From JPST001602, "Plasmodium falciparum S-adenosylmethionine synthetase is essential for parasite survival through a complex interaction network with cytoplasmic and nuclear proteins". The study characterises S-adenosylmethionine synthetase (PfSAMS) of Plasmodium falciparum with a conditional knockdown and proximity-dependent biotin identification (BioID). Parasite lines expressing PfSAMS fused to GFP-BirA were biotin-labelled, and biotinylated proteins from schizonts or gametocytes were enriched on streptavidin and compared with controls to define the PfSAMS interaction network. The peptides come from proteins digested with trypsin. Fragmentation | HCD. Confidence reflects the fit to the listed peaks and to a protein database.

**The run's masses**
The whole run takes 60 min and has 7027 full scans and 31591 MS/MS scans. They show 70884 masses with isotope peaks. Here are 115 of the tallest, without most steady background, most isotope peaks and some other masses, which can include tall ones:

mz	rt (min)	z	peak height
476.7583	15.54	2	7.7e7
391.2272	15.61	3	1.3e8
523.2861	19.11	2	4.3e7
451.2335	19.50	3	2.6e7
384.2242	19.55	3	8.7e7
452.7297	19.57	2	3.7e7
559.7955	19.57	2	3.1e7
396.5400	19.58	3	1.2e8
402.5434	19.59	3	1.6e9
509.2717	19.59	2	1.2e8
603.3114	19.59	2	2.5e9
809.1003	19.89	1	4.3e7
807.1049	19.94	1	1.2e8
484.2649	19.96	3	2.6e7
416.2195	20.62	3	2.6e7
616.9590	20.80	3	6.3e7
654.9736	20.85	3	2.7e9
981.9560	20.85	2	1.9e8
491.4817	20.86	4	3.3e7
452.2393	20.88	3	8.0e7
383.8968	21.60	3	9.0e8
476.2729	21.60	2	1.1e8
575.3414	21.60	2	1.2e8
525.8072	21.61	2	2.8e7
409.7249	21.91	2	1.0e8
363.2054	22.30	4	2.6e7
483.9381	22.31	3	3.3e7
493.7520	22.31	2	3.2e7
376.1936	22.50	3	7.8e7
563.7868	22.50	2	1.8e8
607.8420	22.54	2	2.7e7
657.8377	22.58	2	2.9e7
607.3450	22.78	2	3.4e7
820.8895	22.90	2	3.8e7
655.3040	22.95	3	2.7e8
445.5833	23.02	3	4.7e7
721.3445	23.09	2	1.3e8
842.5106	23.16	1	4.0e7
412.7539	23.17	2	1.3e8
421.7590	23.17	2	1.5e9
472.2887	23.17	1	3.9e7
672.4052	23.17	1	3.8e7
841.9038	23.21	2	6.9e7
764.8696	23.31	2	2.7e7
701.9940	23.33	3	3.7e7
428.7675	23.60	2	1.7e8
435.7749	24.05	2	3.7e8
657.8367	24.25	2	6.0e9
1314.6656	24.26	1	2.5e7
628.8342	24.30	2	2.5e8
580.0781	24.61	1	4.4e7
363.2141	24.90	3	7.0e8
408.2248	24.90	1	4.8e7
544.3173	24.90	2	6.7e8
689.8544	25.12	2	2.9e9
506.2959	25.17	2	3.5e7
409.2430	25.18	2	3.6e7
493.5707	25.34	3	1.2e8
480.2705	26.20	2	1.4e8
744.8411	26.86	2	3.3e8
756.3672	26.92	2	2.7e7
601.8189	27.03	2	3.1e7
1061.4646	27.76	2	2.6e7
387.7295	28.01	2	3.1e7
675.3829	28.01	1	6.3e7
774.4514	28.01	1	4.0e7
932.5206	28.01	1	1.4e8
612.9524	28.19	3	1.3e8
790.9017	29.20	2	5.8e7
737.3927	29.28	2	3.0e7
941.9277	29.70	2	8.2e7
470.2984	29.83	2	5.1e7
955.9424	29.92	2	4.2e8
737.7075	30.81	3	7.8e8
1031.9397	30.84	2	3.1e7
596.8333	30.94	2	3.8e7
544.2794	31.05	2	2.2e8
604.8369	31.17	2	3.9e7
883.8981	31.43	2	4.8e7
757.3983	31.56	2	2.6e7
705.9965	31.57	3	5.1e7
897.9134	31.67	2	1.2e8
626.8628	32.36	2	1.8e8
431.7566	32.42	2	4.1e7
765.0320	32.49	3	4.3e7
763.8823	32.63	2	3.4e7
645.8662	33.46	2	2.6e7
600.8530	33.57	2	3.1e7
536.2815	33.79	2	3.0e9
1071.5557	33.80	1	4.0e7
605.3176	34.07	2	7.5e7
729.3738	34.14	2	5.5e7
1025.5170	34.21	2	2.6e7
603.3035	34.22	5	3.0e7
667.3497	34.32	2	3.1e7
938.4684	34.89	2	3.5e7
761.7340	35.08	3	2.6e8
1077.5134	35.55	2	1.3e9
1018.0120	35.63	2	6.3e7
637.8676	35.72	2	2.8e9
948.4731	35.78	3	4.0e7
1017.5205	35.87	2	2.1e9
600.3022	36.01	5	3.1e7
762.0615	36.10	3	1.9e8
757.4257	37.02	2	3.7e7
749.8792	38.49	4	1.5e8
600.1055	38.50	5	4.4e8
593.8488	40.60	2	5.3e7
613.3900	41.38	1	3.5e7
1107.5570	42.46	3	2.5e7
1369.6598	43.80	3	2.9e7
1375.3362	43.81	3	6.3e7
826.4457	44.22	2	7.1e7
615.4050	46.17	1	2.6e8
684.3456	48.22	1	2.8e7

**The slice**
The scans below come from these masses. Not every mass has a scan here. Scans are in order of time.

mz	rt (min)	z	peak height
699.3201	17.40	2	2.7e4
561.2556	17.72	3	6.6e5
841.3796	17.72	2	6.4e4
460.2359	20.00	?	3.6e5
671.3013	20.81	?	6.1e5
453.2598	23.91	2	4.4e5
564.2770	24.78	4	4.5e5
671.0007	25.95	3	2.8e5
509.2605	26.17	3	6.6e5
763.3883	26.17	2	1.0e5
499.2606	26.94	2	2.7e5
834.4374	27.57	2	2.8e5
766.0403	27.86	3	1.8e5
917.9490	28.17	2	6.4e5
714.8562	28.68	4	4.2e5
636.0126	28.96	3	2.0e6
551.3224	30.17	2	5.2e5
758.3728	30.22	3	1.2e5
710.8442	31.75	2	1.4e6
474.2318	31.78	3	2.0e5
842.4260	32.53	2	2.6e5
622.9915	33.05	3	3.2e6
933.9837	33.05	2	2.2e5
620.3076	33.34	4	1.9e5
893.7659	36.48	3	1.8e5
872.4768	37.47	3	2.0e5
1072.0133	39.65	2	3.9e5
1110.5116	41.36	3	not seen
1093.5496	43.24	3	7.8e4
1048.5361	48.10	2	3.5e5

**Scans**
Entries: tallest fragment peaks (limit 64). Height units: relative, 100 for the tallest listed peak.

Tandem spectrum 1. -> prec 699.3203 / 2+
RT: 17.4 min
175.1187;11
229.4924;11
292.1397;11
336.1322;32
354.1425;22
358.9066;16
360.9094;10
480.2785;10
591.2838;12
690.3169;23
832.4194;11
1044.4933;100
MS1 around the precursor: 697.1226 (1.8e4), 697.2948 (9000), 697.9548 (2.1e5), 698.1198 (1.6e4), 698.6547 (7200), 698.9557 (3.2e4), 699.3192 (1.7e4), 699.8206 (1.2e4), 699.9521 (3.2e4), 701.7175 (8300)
Candidate: ESHPDATEDLQR
Probability: 0.90
Close rivals: nothing close
What each peak is: 1044.4933 [y9]; 336.1322 [b3-18]; 690.3169 [parent-18^2]; 354.1425 [b3]; 591.2838 [y10^2]; 832.4194 [y7]; 175.1187 [y1]

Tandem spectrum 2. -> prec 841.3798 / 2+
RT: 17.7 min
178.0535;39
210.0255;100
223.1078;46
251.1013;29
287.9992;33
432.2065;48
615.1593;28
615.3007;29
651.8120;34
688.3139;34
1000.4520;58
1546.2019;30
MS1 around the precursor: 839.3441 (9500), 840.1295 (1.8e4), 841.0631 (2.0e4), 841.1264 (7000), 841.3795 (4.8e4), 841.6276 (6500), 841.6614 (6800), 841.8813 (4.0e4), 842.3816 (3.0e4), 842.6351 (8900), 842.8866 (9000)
Candidate: SYESSKEDNPIC(cam)PR
Probability: 0.90
Close rivals: nothing close
What each peak is: 1000.4520 [y8]; 432.2065 [y3]; 223.1078 [a2]; 651.8120 [y11^2]; 251.1013 [b2]

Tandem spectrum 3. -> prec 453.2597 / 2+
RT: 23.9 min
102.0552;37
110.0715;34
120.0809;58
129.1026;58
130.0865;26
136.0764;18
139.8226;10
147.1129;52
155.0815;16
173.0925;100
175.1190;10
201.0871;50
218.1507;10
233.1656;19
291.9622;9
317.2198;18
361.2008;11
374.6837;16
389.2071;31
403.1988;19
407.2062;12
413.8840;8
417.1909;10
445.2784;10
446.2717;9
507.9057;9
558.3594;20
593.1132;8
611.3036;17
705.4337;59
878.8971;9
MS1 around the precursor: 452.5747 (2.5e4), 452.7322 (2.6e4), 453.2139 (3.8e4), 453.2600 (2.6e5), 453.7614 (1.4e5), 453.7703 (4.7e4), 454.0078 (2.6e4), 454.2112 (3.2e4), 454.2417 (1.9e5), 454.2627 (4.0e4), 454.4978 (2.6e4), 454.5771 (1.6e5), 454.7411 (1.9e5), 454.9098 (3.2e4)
Candidate: AEFIQVAK
Probability: 0.99
Close rivals: nothing close
What each peak is: 173.0925 [a2]; 705.4337 [y6]; 129.1026 [y1-18]; 120.0809 [immonium F]; 147.1129 [y1]; 201.0871 [b2]; 102.0552 [immonium E]; 130.0865 [y1-17]; 558.3594 [y5]; 317.2198 [y3]; 445.2784 [y4]; 218.1507 [y2]

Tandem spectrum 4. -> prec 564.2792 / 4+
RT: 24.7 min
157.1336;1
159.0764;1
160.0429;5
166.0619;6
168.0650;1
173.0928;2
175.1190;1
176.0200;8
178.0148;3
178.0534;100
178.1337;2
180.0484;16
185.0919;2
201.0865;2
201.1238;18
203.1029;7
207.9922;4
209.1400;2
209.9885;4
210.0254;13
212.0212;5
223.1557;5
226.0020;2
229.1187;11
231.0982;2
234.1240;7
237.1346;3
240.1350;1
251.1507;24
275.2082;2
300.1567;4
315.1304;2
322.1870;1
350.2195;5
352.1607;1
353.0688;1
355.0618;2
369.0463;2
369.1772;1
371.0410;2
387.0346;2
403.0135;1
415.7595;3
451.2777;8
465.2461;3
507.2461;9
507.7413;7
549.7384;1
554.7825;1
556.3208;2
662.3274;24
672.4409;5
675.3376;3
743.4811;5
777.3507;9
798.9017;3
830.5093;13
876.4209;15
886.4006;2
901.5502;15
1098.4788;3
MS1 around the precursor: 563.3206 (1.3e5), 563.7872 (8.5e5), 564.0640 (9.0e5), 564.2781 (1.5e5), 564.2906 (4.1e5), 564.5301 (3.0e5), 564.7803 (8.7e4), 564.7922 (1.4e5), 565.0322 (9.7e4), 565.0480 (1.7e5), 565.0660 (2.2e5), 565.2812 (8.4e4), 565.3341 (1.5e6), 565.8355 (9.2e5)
Candidate: TEAENIKIEKPDFDAYNEK
Probability: 0.60
Close rivals: nothing close
What each peak is: 203.1029 [a2]; 1098.4788 [y9]; 675.3376 [y17^3]; 798.9017 [y13^2]; 886.4006 [y7]; 231.0982 [b2]; 549.7384 [y9^2]
Probably co-isolated: LHVDPENFR (2+), giving 175.1190 [y1]; 251.1507 [b2]; 322.1870 [y2]; 350.2195 [b3]; 465.2461 [b4]; 662.3274 [y5]; 777.3507 [y6]; 876.4209 [y7]

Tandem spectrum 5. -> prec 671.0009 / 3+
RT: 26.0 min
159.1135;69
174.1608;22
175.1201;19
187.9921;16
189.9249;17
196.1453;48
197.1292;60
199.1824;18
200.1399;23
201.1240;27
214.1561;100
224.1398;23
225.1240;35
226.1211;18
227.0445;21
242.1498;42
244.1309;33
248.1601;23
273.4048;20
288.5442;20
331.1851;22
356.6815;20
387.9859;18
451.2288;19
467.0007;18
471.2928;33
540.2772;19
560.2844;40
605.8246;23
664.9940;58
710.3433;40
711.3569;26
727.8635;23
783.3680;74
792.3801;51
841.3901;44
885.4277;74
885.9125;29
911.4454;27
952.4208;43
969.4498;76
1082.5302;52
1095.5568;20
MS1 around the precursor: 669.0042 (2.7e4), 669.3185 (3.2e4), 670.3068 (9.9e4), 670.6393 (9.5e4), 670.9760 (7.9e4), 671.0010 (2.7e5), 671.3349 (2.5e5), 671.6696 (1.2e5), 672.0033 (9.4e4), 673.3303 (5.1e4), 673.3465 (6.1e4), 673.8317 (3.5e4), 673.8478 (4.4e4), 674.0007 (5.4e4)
Candidate: QLSVEEDKIQMNSNFTK
Probability: 0.99
Close rivals: nothing close
What each peak is: 214.1561 [a2]; 969.4498 [y8]; 783.3680 [y13-18^2]; 885.4277 [y15^2]; 664.9940 [parent-18^3]; 1082.5302 [y9]; 792.3801 [y13^2]; 841.3901 [y7]; 952.4208 [y8-17]; 242.1498 [b2]; 710.3433 [y6]; 225.1240 [b2-17]; 244.1309 [int DK]; 911.4454 [b8-18]; 201.1240 [int LS]; 727.8635 [y12^2]; 605.8246 [y10^2]; 224.1398 [b2-18]; 248.1601 [y2]

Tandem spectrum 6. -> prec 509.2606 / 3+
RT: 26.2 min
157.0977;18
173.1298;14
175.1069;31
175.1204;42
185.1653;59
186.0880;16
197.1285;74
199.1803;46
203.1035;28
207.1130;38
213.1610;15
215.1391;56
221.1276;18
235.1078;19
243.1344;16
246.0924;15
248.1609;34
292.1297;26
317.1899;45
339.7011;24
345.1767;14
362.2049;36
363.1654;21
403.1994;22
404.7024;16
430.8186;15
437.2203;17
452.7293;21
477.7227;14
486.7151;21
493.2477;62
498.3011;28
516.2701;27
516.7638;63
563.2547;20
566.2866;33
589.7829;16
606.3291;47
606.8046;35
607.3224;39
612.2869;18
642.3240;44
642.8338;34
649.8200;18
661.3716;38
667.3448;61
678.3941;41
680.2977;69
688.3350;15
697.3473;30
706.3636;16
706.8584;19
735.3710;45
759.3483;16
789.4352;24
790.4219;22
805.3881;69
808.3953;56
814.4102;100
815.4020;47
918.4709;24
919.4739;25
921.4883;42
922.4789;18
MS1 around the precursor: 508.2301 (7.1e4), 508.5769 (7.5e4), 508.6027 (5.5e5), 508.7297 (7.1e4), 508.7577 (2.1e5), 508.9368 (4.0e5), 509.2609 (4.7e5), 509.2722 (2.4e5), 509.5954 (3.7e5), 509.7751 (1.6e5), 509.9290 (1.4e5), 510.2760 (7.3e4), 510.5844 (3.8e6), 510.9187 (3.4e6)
Candidate: ELAYQIKNEFDR
Probability: 0.99
Close rivals: nothing close
What each peak is: 680.2977 [y5]; 516.7638 [y8-17^2]; 808.3953 [y6]; 215.1391 [a2]; 642.3240 [y10^2]; 175.1204 [y1]; 921.4883 [y7]; 606.8046 [y9^2]; 516.2701 [y8-18^2]; 452.7293 [y7-17^2]; 363.1654 [int AYQ]; 437.2203 [y3]; 404.7024 [y6^2]; 243.1344 [b2]

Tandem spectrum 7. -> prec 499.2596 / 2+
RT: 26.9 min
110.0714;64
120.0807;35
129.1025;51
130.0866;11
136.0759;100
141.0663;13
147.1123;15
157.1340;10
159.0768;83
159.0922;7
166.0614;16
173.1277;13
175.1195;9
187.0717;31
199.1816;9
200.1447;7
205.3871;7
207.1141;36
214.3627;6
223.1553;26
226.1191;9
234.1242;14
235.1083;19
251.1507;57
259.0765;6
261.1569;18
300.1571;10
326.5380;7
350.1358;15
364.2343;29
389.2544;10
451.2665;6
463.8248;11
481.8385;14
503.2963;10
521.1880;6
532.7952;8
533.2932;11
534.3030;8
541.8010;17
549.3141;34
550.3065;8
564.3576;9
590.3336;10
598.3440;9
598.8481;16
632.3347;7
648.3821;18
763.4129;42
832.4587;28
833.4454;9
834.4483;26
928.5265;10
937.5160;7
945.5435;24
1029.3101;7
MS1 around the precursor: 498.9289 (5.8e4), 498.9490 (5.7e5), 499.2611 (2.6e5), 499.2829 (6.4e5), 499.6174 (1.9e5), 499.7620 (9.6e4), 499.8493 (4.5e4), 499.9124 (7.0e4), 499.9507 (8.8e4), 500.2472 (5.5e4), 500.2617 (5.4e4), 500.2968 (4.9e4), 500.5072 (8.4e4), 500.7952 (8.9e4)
Candidate: YADVFQVR
Probability: 0.99
Close rivals: nothing close
What each peak is: 136.0759 [immonium Y]; 763.4129 [y6]; 207.1141 [a2]; 120.0807 [immonium F]; 549.3141 [y4]; 834.4483 [y7]; 235.1083 [b2]; 648.3821 [y5]; 350.1358 [b3]; 175.1195 [y1]
Probably co-isolated: DAILHLSLENKNK (3+), giving 147.1123 [y1]; 187.0717 [b2]; 261.1569 [y2]; 300.1571 [b3]; 389.2544 [y3]; 503.2963 [y4]; 632.3347 [y5]; 832.4587 [y7]; 945.5435 [y8]

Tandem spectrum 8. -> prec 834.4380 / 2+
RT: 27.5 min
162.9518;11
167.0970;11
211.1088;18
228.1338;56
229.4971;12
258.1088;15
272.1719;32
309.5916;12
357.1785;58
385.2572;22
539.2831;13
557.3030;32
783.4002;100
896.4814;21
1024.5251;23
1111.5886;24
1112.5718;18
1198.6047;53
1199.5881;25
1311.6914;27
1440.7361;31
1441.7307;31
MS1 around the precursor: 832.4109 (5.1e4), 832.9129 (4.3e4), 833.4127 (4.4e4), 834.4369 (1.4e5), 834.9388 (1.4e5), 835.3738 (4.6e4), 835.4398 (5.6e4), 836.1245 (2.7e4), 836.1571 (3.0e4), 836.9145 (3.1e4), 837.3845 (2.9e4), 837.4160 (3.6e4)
Candidate: VQELSSQLPEGDIPR
Probability: 0.99
Close rivals: nothing close
What each peak is: 783.4002 [y7]; 357.1785 [b3]; 228.1338 [b2]; 1198.6047 [y11]; 272.1719 [y2]; 557.3030 [b5]; 1441.7307 [y13 M+1]; 1440.7361 [y13]; 1311.6914 [y12]; 1111.5886 [y10]; 1024.5251 [y9]; 385.2572 [y3]; 896.4814 [y8]; 211.1088 [b2-17]; 258.1088 [int QE]; 539.2831 [b5-18]

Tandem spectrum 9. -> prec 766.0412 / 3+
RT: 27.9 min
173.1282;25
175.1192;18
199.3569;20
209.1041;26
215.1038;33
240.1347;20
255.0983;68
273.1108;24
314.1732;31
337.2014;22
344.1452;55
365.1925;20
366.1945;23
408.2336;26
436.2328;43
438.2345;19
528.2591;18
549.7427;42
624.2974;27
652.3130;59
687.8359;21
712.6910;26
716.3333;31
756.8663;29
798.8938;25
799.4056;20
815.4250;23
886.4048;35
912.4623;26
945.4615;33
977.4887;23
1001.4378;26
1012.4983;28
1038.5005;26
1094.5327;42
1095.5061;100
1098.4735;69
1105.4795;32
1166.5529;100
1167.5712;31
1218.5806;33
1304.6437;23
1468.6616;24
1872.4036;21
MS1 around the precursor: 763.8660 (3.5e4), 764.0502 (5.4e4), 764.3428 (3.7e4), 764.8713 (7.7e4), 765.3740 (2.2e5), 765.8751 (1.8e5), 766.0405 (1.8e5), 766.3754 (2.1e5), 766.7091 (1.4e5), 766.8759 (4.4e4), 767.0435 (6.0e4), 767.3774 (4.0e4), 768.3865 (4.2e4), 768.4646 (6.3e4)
Candidate: (ac)-TEAENIKIEKPDFDAYNEK
Probability: 0.90
Close rivals: nothing close
What each peak is: 1098.4735 [y9]; 255.0983 [b2-18]; 344.1452 [b3]; 549.7427 [y9^2]; 886.4048 [y7]; 945.4615 [b16-17^2]; 1012.4983 [y17^2]; 624.2974 [y5]; 1001.4378 [y8]; 912.4623 [y15^2]; 798.8938 [y13^2]; 273.1108 [b2]

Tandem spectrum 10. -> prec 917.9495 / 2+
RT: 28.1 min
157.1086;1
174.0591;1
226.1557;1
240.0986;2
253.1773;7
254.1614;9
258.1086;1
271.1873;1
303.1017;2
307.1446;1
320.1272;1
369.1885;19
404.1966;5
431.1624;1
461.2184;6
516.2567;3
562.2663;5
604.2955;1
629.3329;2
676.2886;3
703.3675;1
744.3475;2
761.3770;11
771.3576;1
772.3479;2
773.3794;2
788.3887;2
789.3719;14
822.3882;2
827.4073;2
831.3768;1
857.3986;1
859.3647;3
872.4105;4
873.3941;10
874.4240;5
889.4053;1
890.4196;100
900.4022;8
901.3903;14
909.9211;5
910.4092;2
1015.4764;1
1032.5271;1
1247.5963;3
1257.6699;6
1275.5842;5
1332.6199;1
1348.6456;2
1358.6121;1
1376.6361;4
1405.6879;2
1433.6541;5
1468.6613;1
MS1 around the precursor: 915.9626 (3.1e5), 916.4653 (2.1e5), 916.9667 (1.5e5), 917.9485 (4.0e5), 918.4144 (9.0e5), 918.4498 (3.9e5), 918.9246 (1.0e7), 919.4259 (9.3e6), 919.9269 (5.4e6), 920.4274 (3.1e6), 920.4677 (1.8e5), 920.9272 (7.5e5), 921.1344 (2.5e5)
Candidate: (ac)-MEQFPKETVVESSGPK
Probability: 0.90
Close rivals: nothing close
What each peak is: 1257.6699 [y12]; 629.3329 [y12^2]; 303.1017 [b2]; 431.1624 [b3]; 226.1557 [y2-18]; 174.0591 [b1]; 1032.5271 [y10]; 703.3675 [y7]; 604.2955 [y6]

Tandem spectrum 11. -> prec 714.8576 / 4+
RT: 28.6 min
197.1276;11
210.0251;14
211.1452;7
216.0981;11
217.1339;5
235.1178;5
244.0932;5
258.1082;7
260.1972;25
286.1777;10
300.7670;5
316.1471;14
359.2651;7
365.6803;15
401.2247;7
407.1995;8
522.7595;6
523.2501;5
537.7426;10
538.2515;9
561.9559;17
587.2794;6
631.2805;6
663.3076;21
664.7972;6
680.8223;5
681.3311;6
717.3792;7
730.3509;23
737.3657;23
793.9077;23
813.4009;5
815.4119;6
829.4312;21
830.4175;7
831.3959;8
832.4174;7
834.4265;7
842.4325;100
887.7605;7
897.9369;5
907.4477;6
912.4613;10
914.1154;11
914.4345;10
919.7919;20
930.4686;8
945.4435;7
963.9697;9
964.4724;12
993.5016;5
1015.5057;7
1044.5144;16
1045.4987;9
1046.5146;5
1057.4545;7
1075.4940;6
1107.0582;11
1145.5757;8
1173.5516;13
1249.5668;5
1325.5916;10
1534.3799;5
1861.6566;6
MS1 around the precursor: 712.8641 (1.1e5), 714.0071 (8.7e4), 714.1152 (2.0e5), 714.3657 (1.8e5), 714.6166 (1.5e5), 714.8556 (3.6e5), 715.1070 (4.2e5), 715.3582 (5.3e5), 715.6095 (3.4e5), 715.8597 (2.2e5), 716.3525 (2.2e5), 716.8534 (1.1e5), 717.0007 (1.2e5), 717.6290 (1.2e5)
Candidate: VPFRDDVTNEPLIQREDDNEDVLK
Probability: 0.99
Close rivals: nothing close
What each peak is: 842.4325 [y14^2]; 260.1972 [y2]; 730.3509 [b6]; 737.3657 [y12^2]; 793.9077 [y13^2]; 829.4312 [b7]; 919.7919 [y23^3]; 561.9559 [y14^3]; 1044.5144 [b9]; 365.6803 [b6^2]; 1173.5516 [b10]; 964.4724 [y16^2 M+1]; 216.0981 [int TN]; 197.1276 [b2]; 912.4613 [b8-18]; 963.9697 [y16^2]; 930.4686 [b8]; 359.2651 [y3]; 717.3792 [y6]; 211.1452 [int PL]; 832.4174 [y7]; 631.2805 [int PFRDD]; 522.7595 [b9^2]; 587.2794 [b10^2]; 244.0932 [int NE]; 1249.5668 [b21^2]; 680.8223 [y11^2]; 897.9369 [y15-18^2]

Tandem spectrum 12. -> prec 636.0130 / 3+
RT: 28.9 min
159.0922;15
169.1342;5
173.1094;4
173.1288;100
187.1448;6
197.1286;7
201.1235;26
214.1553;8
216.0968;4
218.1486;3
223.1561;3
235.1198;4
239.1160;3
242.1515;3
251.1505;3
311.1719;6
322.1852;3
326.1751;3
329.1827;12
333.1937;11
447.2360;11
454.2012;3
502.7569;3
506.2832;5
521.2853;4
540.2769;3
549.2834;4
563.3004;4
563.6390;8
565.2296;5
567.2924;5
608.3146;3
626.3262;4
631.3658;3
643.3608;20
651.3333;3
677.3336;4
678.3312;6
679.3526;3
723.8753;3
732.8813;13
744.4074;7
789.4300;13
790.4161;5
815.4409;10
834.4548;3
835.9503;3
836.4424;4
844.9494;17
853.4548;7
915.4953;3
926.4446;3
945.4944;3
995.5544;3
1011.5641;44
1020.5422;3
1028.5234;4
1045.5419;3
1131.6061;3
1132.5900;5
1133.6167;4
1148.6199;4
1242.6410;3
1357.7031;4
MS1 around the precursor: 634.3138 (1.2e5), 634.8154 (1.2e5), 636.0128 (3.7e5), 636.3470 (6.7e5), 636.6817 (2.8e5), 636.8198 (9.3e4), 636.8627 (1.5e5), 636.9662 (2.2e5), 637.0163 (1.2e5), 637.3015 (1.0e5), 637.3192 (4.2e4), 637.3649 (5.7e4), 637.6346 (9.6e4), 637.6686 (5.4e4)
Candidate: SLQLTNTHPVATPVNWK
Probability: 0.99
Close rivals: nothing close
What each peak is: 173.1288 [a2]; 1011.5641 [y9]; 201.1235 [b2]; 643.3608 [y5]; 844.9494 [y15-17^2]; 159.0922 [immonium W]; 789.4300 [y14^2]; 732.8813 [y13^2]; 329.1827 [b3]; 333.1937 [y2]; 447.2360 [y3]; 815.4409 [y7]; 214.1553 [int LQ-28]; 197.1286 [int PV]; 853.4548 [y15^2]; 744.4074 [y6]; 311.1719 [b3-18]; 169.1342 [int PV-28]; 506.2832 [y9^2]; 235.1198 [int HP]; 626.3262 [y5-17]; 1148.6199 [y10]; 216.0968 [int TN]; 1131.6061 [y10-17]; 242.1515 [int LQ]; 322.1852 [y5^2]; 723.8753 [y13-18^2]; 239.1160 [int TH]

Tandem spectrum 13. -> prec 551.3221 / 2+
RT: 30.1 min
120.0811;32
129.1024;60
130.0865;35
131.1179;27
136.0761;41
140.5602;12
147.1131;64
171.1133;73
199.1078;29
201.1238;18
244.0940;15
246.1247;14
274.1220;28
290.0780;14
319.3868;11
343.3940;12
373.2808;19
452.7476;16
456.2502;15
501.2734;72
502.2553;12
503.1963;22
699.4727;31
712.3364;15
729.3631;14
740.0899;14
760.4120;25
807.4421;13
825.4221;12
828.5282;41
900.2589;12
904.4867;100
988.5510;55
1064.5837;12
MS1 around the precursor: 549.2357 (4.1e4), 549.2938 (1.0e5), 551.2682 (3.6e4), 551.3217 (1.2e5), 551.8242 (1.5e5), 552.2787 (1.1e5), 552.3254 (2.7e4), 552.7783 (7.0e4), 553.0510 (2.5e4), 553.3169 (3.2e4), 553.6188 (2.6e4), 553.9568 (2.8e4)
Candidate: IC(cam)ENVILLK
Probability: 0.99
Close rivals: nothing close
What each peak is: 147.1131 [y1]; 129.1024 [y1-18]; 988.5510 [y8]; 828.5282 [y7]; 130.0865 [y1-17]; 699.4727 [y6]; 274.1220 [b2]; 503.1963 [int C(cam)ENV]; 373.2808 [y3]; 712.3364 [b6-17]; 246.1247 [a2]; 729.3631 [b6]; 825.4221 [b7-17]

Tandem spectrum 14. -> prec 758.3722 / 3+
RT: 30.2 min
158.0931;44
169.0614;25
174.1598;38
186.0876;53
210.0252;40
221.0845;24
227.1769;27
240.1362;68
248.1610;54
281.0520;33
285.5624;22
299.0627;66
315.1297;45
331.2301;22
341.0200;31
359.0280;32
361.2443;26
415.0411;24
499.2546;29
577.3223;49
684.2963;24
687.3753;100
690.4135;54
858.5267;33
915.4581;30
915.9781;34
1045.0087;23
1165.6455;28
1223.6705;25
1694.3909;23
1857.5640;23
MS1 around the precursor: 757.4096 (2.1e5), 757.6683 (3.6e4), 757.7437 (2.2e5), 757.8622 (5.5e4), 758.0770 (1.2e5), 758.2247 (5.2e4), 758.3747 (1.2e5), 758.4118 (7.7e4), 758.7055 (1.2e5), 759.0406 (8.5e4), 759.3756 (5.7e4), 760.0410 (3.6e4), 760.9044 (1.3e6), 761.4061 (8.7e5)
Candidate: NAEESYNNKEQYILSEITK
Probability: 0.90
Close rivals: nothing close
What each peak is: 248.1610 [y2]; 690.4135 [y6]; 186.0876 [b2]; 577.3223 [y5]; 315.1297 [b3]; 158.0931 [a2]; 915.4581 [y15^2]; 361.2443 [y3]; 1223.6705 [y10]; 169.0614 [b2-17]

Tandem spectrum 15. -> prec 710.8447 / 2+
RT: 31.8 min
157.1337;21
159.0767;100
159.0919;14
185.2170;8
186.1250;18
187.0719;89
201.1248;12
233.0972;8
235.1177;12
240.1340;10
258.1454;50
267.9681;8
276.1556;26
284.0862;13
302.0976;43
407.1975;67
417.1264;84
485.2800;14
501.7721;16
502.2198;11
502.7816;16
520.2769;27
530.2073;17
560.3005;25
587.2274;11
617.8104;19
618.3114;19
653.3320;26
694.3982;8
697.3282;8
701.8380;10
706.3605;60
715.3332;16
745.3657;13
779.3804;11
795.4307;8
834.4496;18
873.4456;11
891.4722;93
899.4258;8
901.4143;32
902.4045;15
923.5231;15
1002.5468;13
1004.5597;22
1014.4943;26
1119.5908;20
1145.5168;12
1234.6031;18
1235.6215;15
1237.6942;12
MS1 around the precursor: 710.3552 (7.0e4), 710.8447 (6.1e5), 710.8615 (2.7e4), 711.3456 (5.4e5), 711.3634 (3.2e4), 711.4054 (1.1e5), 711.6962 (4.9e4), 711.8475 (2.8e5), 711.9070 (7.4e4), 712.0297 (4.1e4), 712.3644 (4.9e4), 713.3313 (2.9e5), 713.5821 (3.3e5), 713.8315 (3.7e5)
Candidate: DADDLGKWIMEK
Probability: 0.99
Close rivals: nothing close
What each peak is: 159.0767 [a2]; 891.4722 [y7]; 187.0719 [b2]; 417.1264 [b4]; 407.1975 [y3]; 706.3605 [y5]; 258.1454 [y2-18]; 302.0976 [b3]; 901.4143 [b8]; 520.2769 [y4]; 653.3320 [y11^2]; 276.1556 [y2]; 1014.4943 [b9]; 560.3005 [y9^2]; 1004.5597 [y8]; 1119.5908 [y9]; 618.3114 [y10^2 M+1]; 617.8104 [y10^2]; 1234.6031 [y10]; 186.1250 [int GK]; 834.4496 [y6]; 530.2073 [b5]; 502.7816 [y8^2]; 715.3332 [b7]; 159.0919 [immonium W]; 284.0862 [b3-18]; 1145.5168 [b10]; 587.2274 [b6]; 701.8380 [parent-18^2]; 697.3282 [b7-18]

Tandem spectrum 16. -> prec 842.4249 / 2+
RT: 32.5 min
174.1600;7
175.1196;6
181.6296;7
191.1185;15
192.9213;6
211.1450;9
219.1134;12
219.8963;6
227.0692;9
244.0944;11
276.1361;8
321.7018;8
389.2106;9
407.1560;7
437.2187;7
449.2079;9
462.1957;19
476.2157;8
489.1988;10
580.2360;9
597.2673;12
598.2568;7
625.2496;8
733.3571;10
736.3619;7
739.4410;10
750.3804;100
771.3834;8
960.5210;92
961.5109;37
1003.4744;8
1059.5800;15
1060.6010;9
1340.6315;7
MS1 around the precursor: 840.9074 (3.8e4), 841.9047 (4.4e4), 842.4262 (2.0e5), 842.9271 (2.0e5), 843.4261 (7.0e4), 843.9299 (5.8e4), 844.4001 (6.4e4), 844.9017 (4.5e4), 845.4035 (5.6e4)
Candidate: AFQDYVPIPYTNQK
Probability: 0.90
Close rivals: nothing close
What each peak is: 750.3804 [y6]; 960.5210 [y8]; 462.1957 [b4]; 191.1185 [a2]; 1059.5800 [y9]; 597.2673 [a5]; 219.1134 [b2]; 733.3571 [y12^2]; 389.2106 [y3]; 211.1450 [int PI]; 476.2157 [int PYTN]; 625.2496 [b5]; 407.1560 [int QDY]

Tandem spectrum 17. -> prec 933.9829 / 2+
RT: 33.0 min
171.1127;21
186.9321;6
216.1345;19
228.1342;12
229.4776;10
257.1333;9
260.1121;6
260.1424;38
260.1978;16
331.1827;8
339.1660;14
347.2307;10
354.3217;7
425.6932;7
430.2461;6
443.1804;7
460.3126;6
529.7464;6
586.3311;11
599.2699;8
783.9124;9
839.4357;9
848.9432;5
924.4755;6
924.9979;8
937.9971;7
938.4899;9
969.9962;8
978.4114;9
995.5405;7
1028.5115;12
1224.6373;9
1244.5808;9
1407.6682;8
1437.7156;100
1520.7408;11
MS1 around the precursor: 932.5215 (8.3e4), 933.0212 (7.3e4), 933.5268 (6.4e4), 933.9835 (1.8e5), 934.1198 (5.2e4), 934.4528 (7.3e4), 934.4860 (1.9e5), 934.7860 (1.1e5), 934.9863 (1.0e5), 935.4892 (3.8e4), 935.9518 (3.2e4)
Candidate: VAMKPSEEGVSEYLSKL
Probability: 0.99
Close rivals: nothing close
What each peak is: 1437.7156 [y13]; 260.1424 [int MK]; 171.1127 [b2]; 216.1345 [int SK]; 260.1978 [y2]; 1028.5115 [b10]; 1520.7408 [b14]; 347.2307 [y3]; 839.4357 [y7]; 1244.5808 [b12]; 1407.6682 [b13]; 331.1827 [int AMK]; 599.2699 [int PSEEGV]; 995.5405 [y9]; 443.1804 [int PSEE]; 430.2461 [b4]; 460.3126 [y4]; 848.9432 [y15^2]

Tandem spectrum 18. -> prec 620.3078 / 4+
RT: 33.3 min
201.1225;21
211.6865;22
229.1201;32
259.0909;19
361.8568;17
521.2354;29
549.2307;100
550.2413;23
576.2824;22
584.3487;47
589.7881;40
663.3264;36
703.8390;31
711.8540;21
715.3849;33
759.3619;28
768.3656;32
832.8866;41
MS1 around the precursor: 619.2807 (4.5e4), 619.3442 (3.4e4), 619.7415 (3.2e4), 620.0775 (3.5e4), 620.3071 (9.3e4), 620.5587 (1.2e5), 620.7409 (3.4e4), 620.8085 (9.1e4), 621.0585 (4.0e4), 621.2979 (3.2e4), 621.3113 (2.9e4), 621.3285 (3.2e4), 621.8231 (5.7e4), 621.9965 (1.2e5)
Candidate: KIDNLMVEELDGSKNEWGWSK
Probability: 0.90
Close rivals: nothing close
What each peak is: 584.3487 [b5]; 832.8866 [y14^2]; 589.7881 [y10^2]; 663.3264 [y5]; 715.3849 [b6]; 229.1201 [int ID]; 768.3656 [y13^2]; 703.8390 [y12^2]; 759.3619 [y13-18^2]; 201.1225 [int ID-28]

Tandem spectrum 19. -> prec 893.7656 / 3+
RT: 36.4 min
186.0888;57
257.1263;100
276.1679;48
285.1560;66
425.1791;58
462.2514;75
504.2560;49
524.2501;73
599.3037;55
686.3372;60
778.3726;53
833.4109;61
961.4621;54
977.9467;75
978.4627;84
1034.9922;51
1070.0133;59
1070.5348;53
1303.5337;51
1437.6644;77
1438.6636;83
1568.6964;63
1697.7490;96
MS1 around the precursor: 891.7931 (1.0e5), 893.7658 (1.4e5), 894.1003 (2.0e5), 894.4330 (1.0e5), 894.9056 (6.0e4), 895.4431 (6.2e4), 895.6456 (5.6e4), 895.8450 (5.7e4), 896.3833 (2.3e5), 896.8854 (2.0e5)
Candidate: AANAGGVAISGLEMSQNFQFSHWTR
Probability: 0.99
Close rivals: nothing close
What each peak is: 257.1263 [b3]; 1697.7490 [y13]; 1438.6636 [y11 M+1]; 1437.6644 [y11]; 977.9467 [y16^2]; 462.2514 [y3]; 524.2501 [b7-17]; 285.1560 [int AGGV]; 1568.6964 [y12]; 833.4109 [y6]; 686.3372 [y5]; 1070.0133 [y18^2]; 425.1791 [b6-17]; 186.0888 [int AN]; 599.3037 [y4]; 961.4621 [y7]; 276.1679 [y2]

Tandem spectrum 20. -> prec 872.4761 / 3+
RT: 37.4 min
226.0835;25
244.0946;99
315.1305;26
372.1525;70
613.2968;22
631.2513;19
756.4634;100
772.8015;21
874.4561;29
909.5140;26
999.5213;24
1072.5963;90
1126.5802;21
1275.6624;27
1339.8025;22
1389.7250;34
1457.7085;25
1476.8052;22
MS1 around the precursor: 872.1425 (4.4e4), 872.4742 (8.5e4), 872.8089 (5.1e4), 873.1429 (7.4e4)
Candidate: NEAGVPMVNLLHNENIIPGIKVDK selected as M+1
Probability: 0.90
Close rivals: nothing close
What each peak is: 756.4634 [y7]; 244.0946 [b2]; 1072.5963 [y19^2]; 372.1525 [b4]; 1275.6624 [b12]; 315.1305 [b3]; 226.0835 [b2-18]; 1476.8052 [y13]

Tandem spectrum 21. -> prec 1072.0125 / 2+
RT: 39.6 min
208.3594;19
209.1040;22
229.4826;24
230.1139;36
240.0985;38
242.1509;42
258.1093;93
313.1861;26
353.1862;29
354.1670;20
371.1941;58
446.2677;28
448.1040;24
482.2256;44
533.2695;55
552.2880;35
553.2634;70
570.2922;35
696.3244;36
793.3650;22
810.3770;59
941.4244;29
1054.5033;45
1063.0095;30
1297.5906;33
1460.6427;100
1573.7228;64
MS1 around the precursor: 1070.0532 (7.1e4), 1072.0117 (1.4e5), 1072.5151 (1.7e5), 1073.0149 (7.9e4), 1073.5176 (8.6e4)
Candidate: QELQAIYNELMNYTNGNK
Probability: 0.99
Close rivals: nothing close
What each peak is: 1460.6427 [y12]; 258.1093 [b2]; 553.2634 [b5-17]; 1573.7228 [y13]; 810.3770 [y7]; 371.1941 [b3]; 533.2695 [y5]; 1054.5033 [y9]; 482.2256 [b4-17]; 242.1509 [int LQ]; 240.0985 [b2-18]; 230.1139 [a2]; 570.2922 [b5]; 1297.5906 [y11]; 1063.0095 [parent-18^2]; 353.1862 [b3-18]; 941.4244 [y8]; 313.1861 [int LQA]; 354.1670 [b3-17]

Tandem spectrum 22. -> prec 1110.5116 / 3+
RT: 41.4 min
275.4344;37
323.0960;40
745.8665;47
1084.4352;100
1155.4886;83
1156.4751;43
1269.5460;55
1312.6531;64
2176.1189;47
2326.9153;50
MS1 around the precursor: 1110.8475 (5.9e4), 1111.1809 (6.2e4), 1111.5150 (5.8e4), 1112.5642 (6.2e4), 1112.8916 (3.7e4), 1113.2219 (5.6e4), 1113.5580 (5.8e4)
Candidate: SHTSPILDLSFNPC(cam)YSEILASC(cam)SEDMSIR
Probability: 0.60
Close rivals: nothing close
What each peak is: 1084.4352 [y9]; 1155.4886 [y10]; 1312.6531 [b12]

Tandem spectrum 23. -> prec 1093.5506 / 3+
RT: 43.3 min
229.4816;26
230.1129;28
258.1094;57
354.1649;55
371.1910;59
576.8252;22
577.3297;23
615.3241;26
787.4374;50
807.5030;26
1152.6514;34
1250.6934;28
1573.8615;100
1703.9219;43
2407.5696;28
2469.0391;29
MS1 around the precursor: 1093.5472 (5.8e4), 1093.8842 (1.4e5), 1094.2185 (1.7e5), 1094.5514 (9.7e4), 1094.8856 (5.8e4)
Candidate: QELMLNEMNTMLQEPNISNNLKEYLLR
Probability: 0.60
Close rivals: nothing close
What each peak is: 1573.8615 [y13]; 371.1910 [b3]; 258.1094 [b2]; 354.1649 [b3-17]; 787.4374 [y13^2]; 230.1129 [a2]; 615.3241 [b5]

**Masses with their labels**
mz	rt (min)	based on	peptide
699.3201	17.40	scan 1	ESHPDATEDLQR
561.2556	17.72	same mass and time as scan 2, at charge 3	SYESSKEDNPIC(cam)PR
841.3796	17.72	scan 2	SYESSKEDNPIC(cam)PR
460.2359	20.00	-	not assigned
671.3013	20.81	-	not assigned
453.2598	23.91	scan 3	AEFIQVAK
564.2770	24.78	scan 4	TEAENIKIEKPDFDAYNEK (uncertain)
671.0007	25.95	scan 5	QLSVEEDKIQMNSNFTK
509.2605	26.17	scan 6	ELAYQIKNEFDR
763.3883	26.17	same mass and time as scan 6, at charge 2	ELAYQIKNEFDR
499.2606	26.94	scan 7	YADVFQVR
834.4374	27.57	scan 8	VQELSSQLPEGDIPR
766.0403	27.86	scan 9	(ac)-TEAENIKIEKPDFDAYNEK
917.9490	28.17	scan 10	(ac)-MEQFPKETVVESSGPK
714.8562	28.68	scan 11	VPFRDDVTNEPLIQREDDNEDVLK
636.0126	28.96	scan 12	SLQLTNTHPVATPVNWK
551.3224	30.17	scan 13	IC(cam)ENVILLK
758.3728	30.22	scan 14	NAEESYNNKEQYILSEITK
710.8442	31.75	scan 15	DADDLGKWIMEK
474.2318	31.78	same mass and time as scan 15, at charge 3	DADDLGKWIMEK
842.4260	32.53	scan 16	AFQDYVPIPYTNQK
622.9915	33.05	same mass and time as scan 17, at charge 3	VAMKPSEEGVSEYLSKL
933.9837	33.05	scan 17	VAMKPSEEGVSEYLSKL
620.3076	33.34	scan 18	KIDNLMVEELDGSKNEWGWSK
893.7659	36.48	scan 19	AANAGGVAISGLEMSQNFQFSHWTR
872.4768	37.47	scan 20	NEAGVPMVNLLHNENIIPGIKVDK selected as M+1
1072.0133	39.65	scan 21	QELQAIYNELMNYTNGNK
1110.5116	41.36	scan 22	SHTSPILDLSFNPC(cam)YSEILASC(cam)SEDMSIR (uncertain)
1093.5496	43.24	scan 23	QELMLNEMNTMLQEPNISNNLKEYLLR (uncertain)
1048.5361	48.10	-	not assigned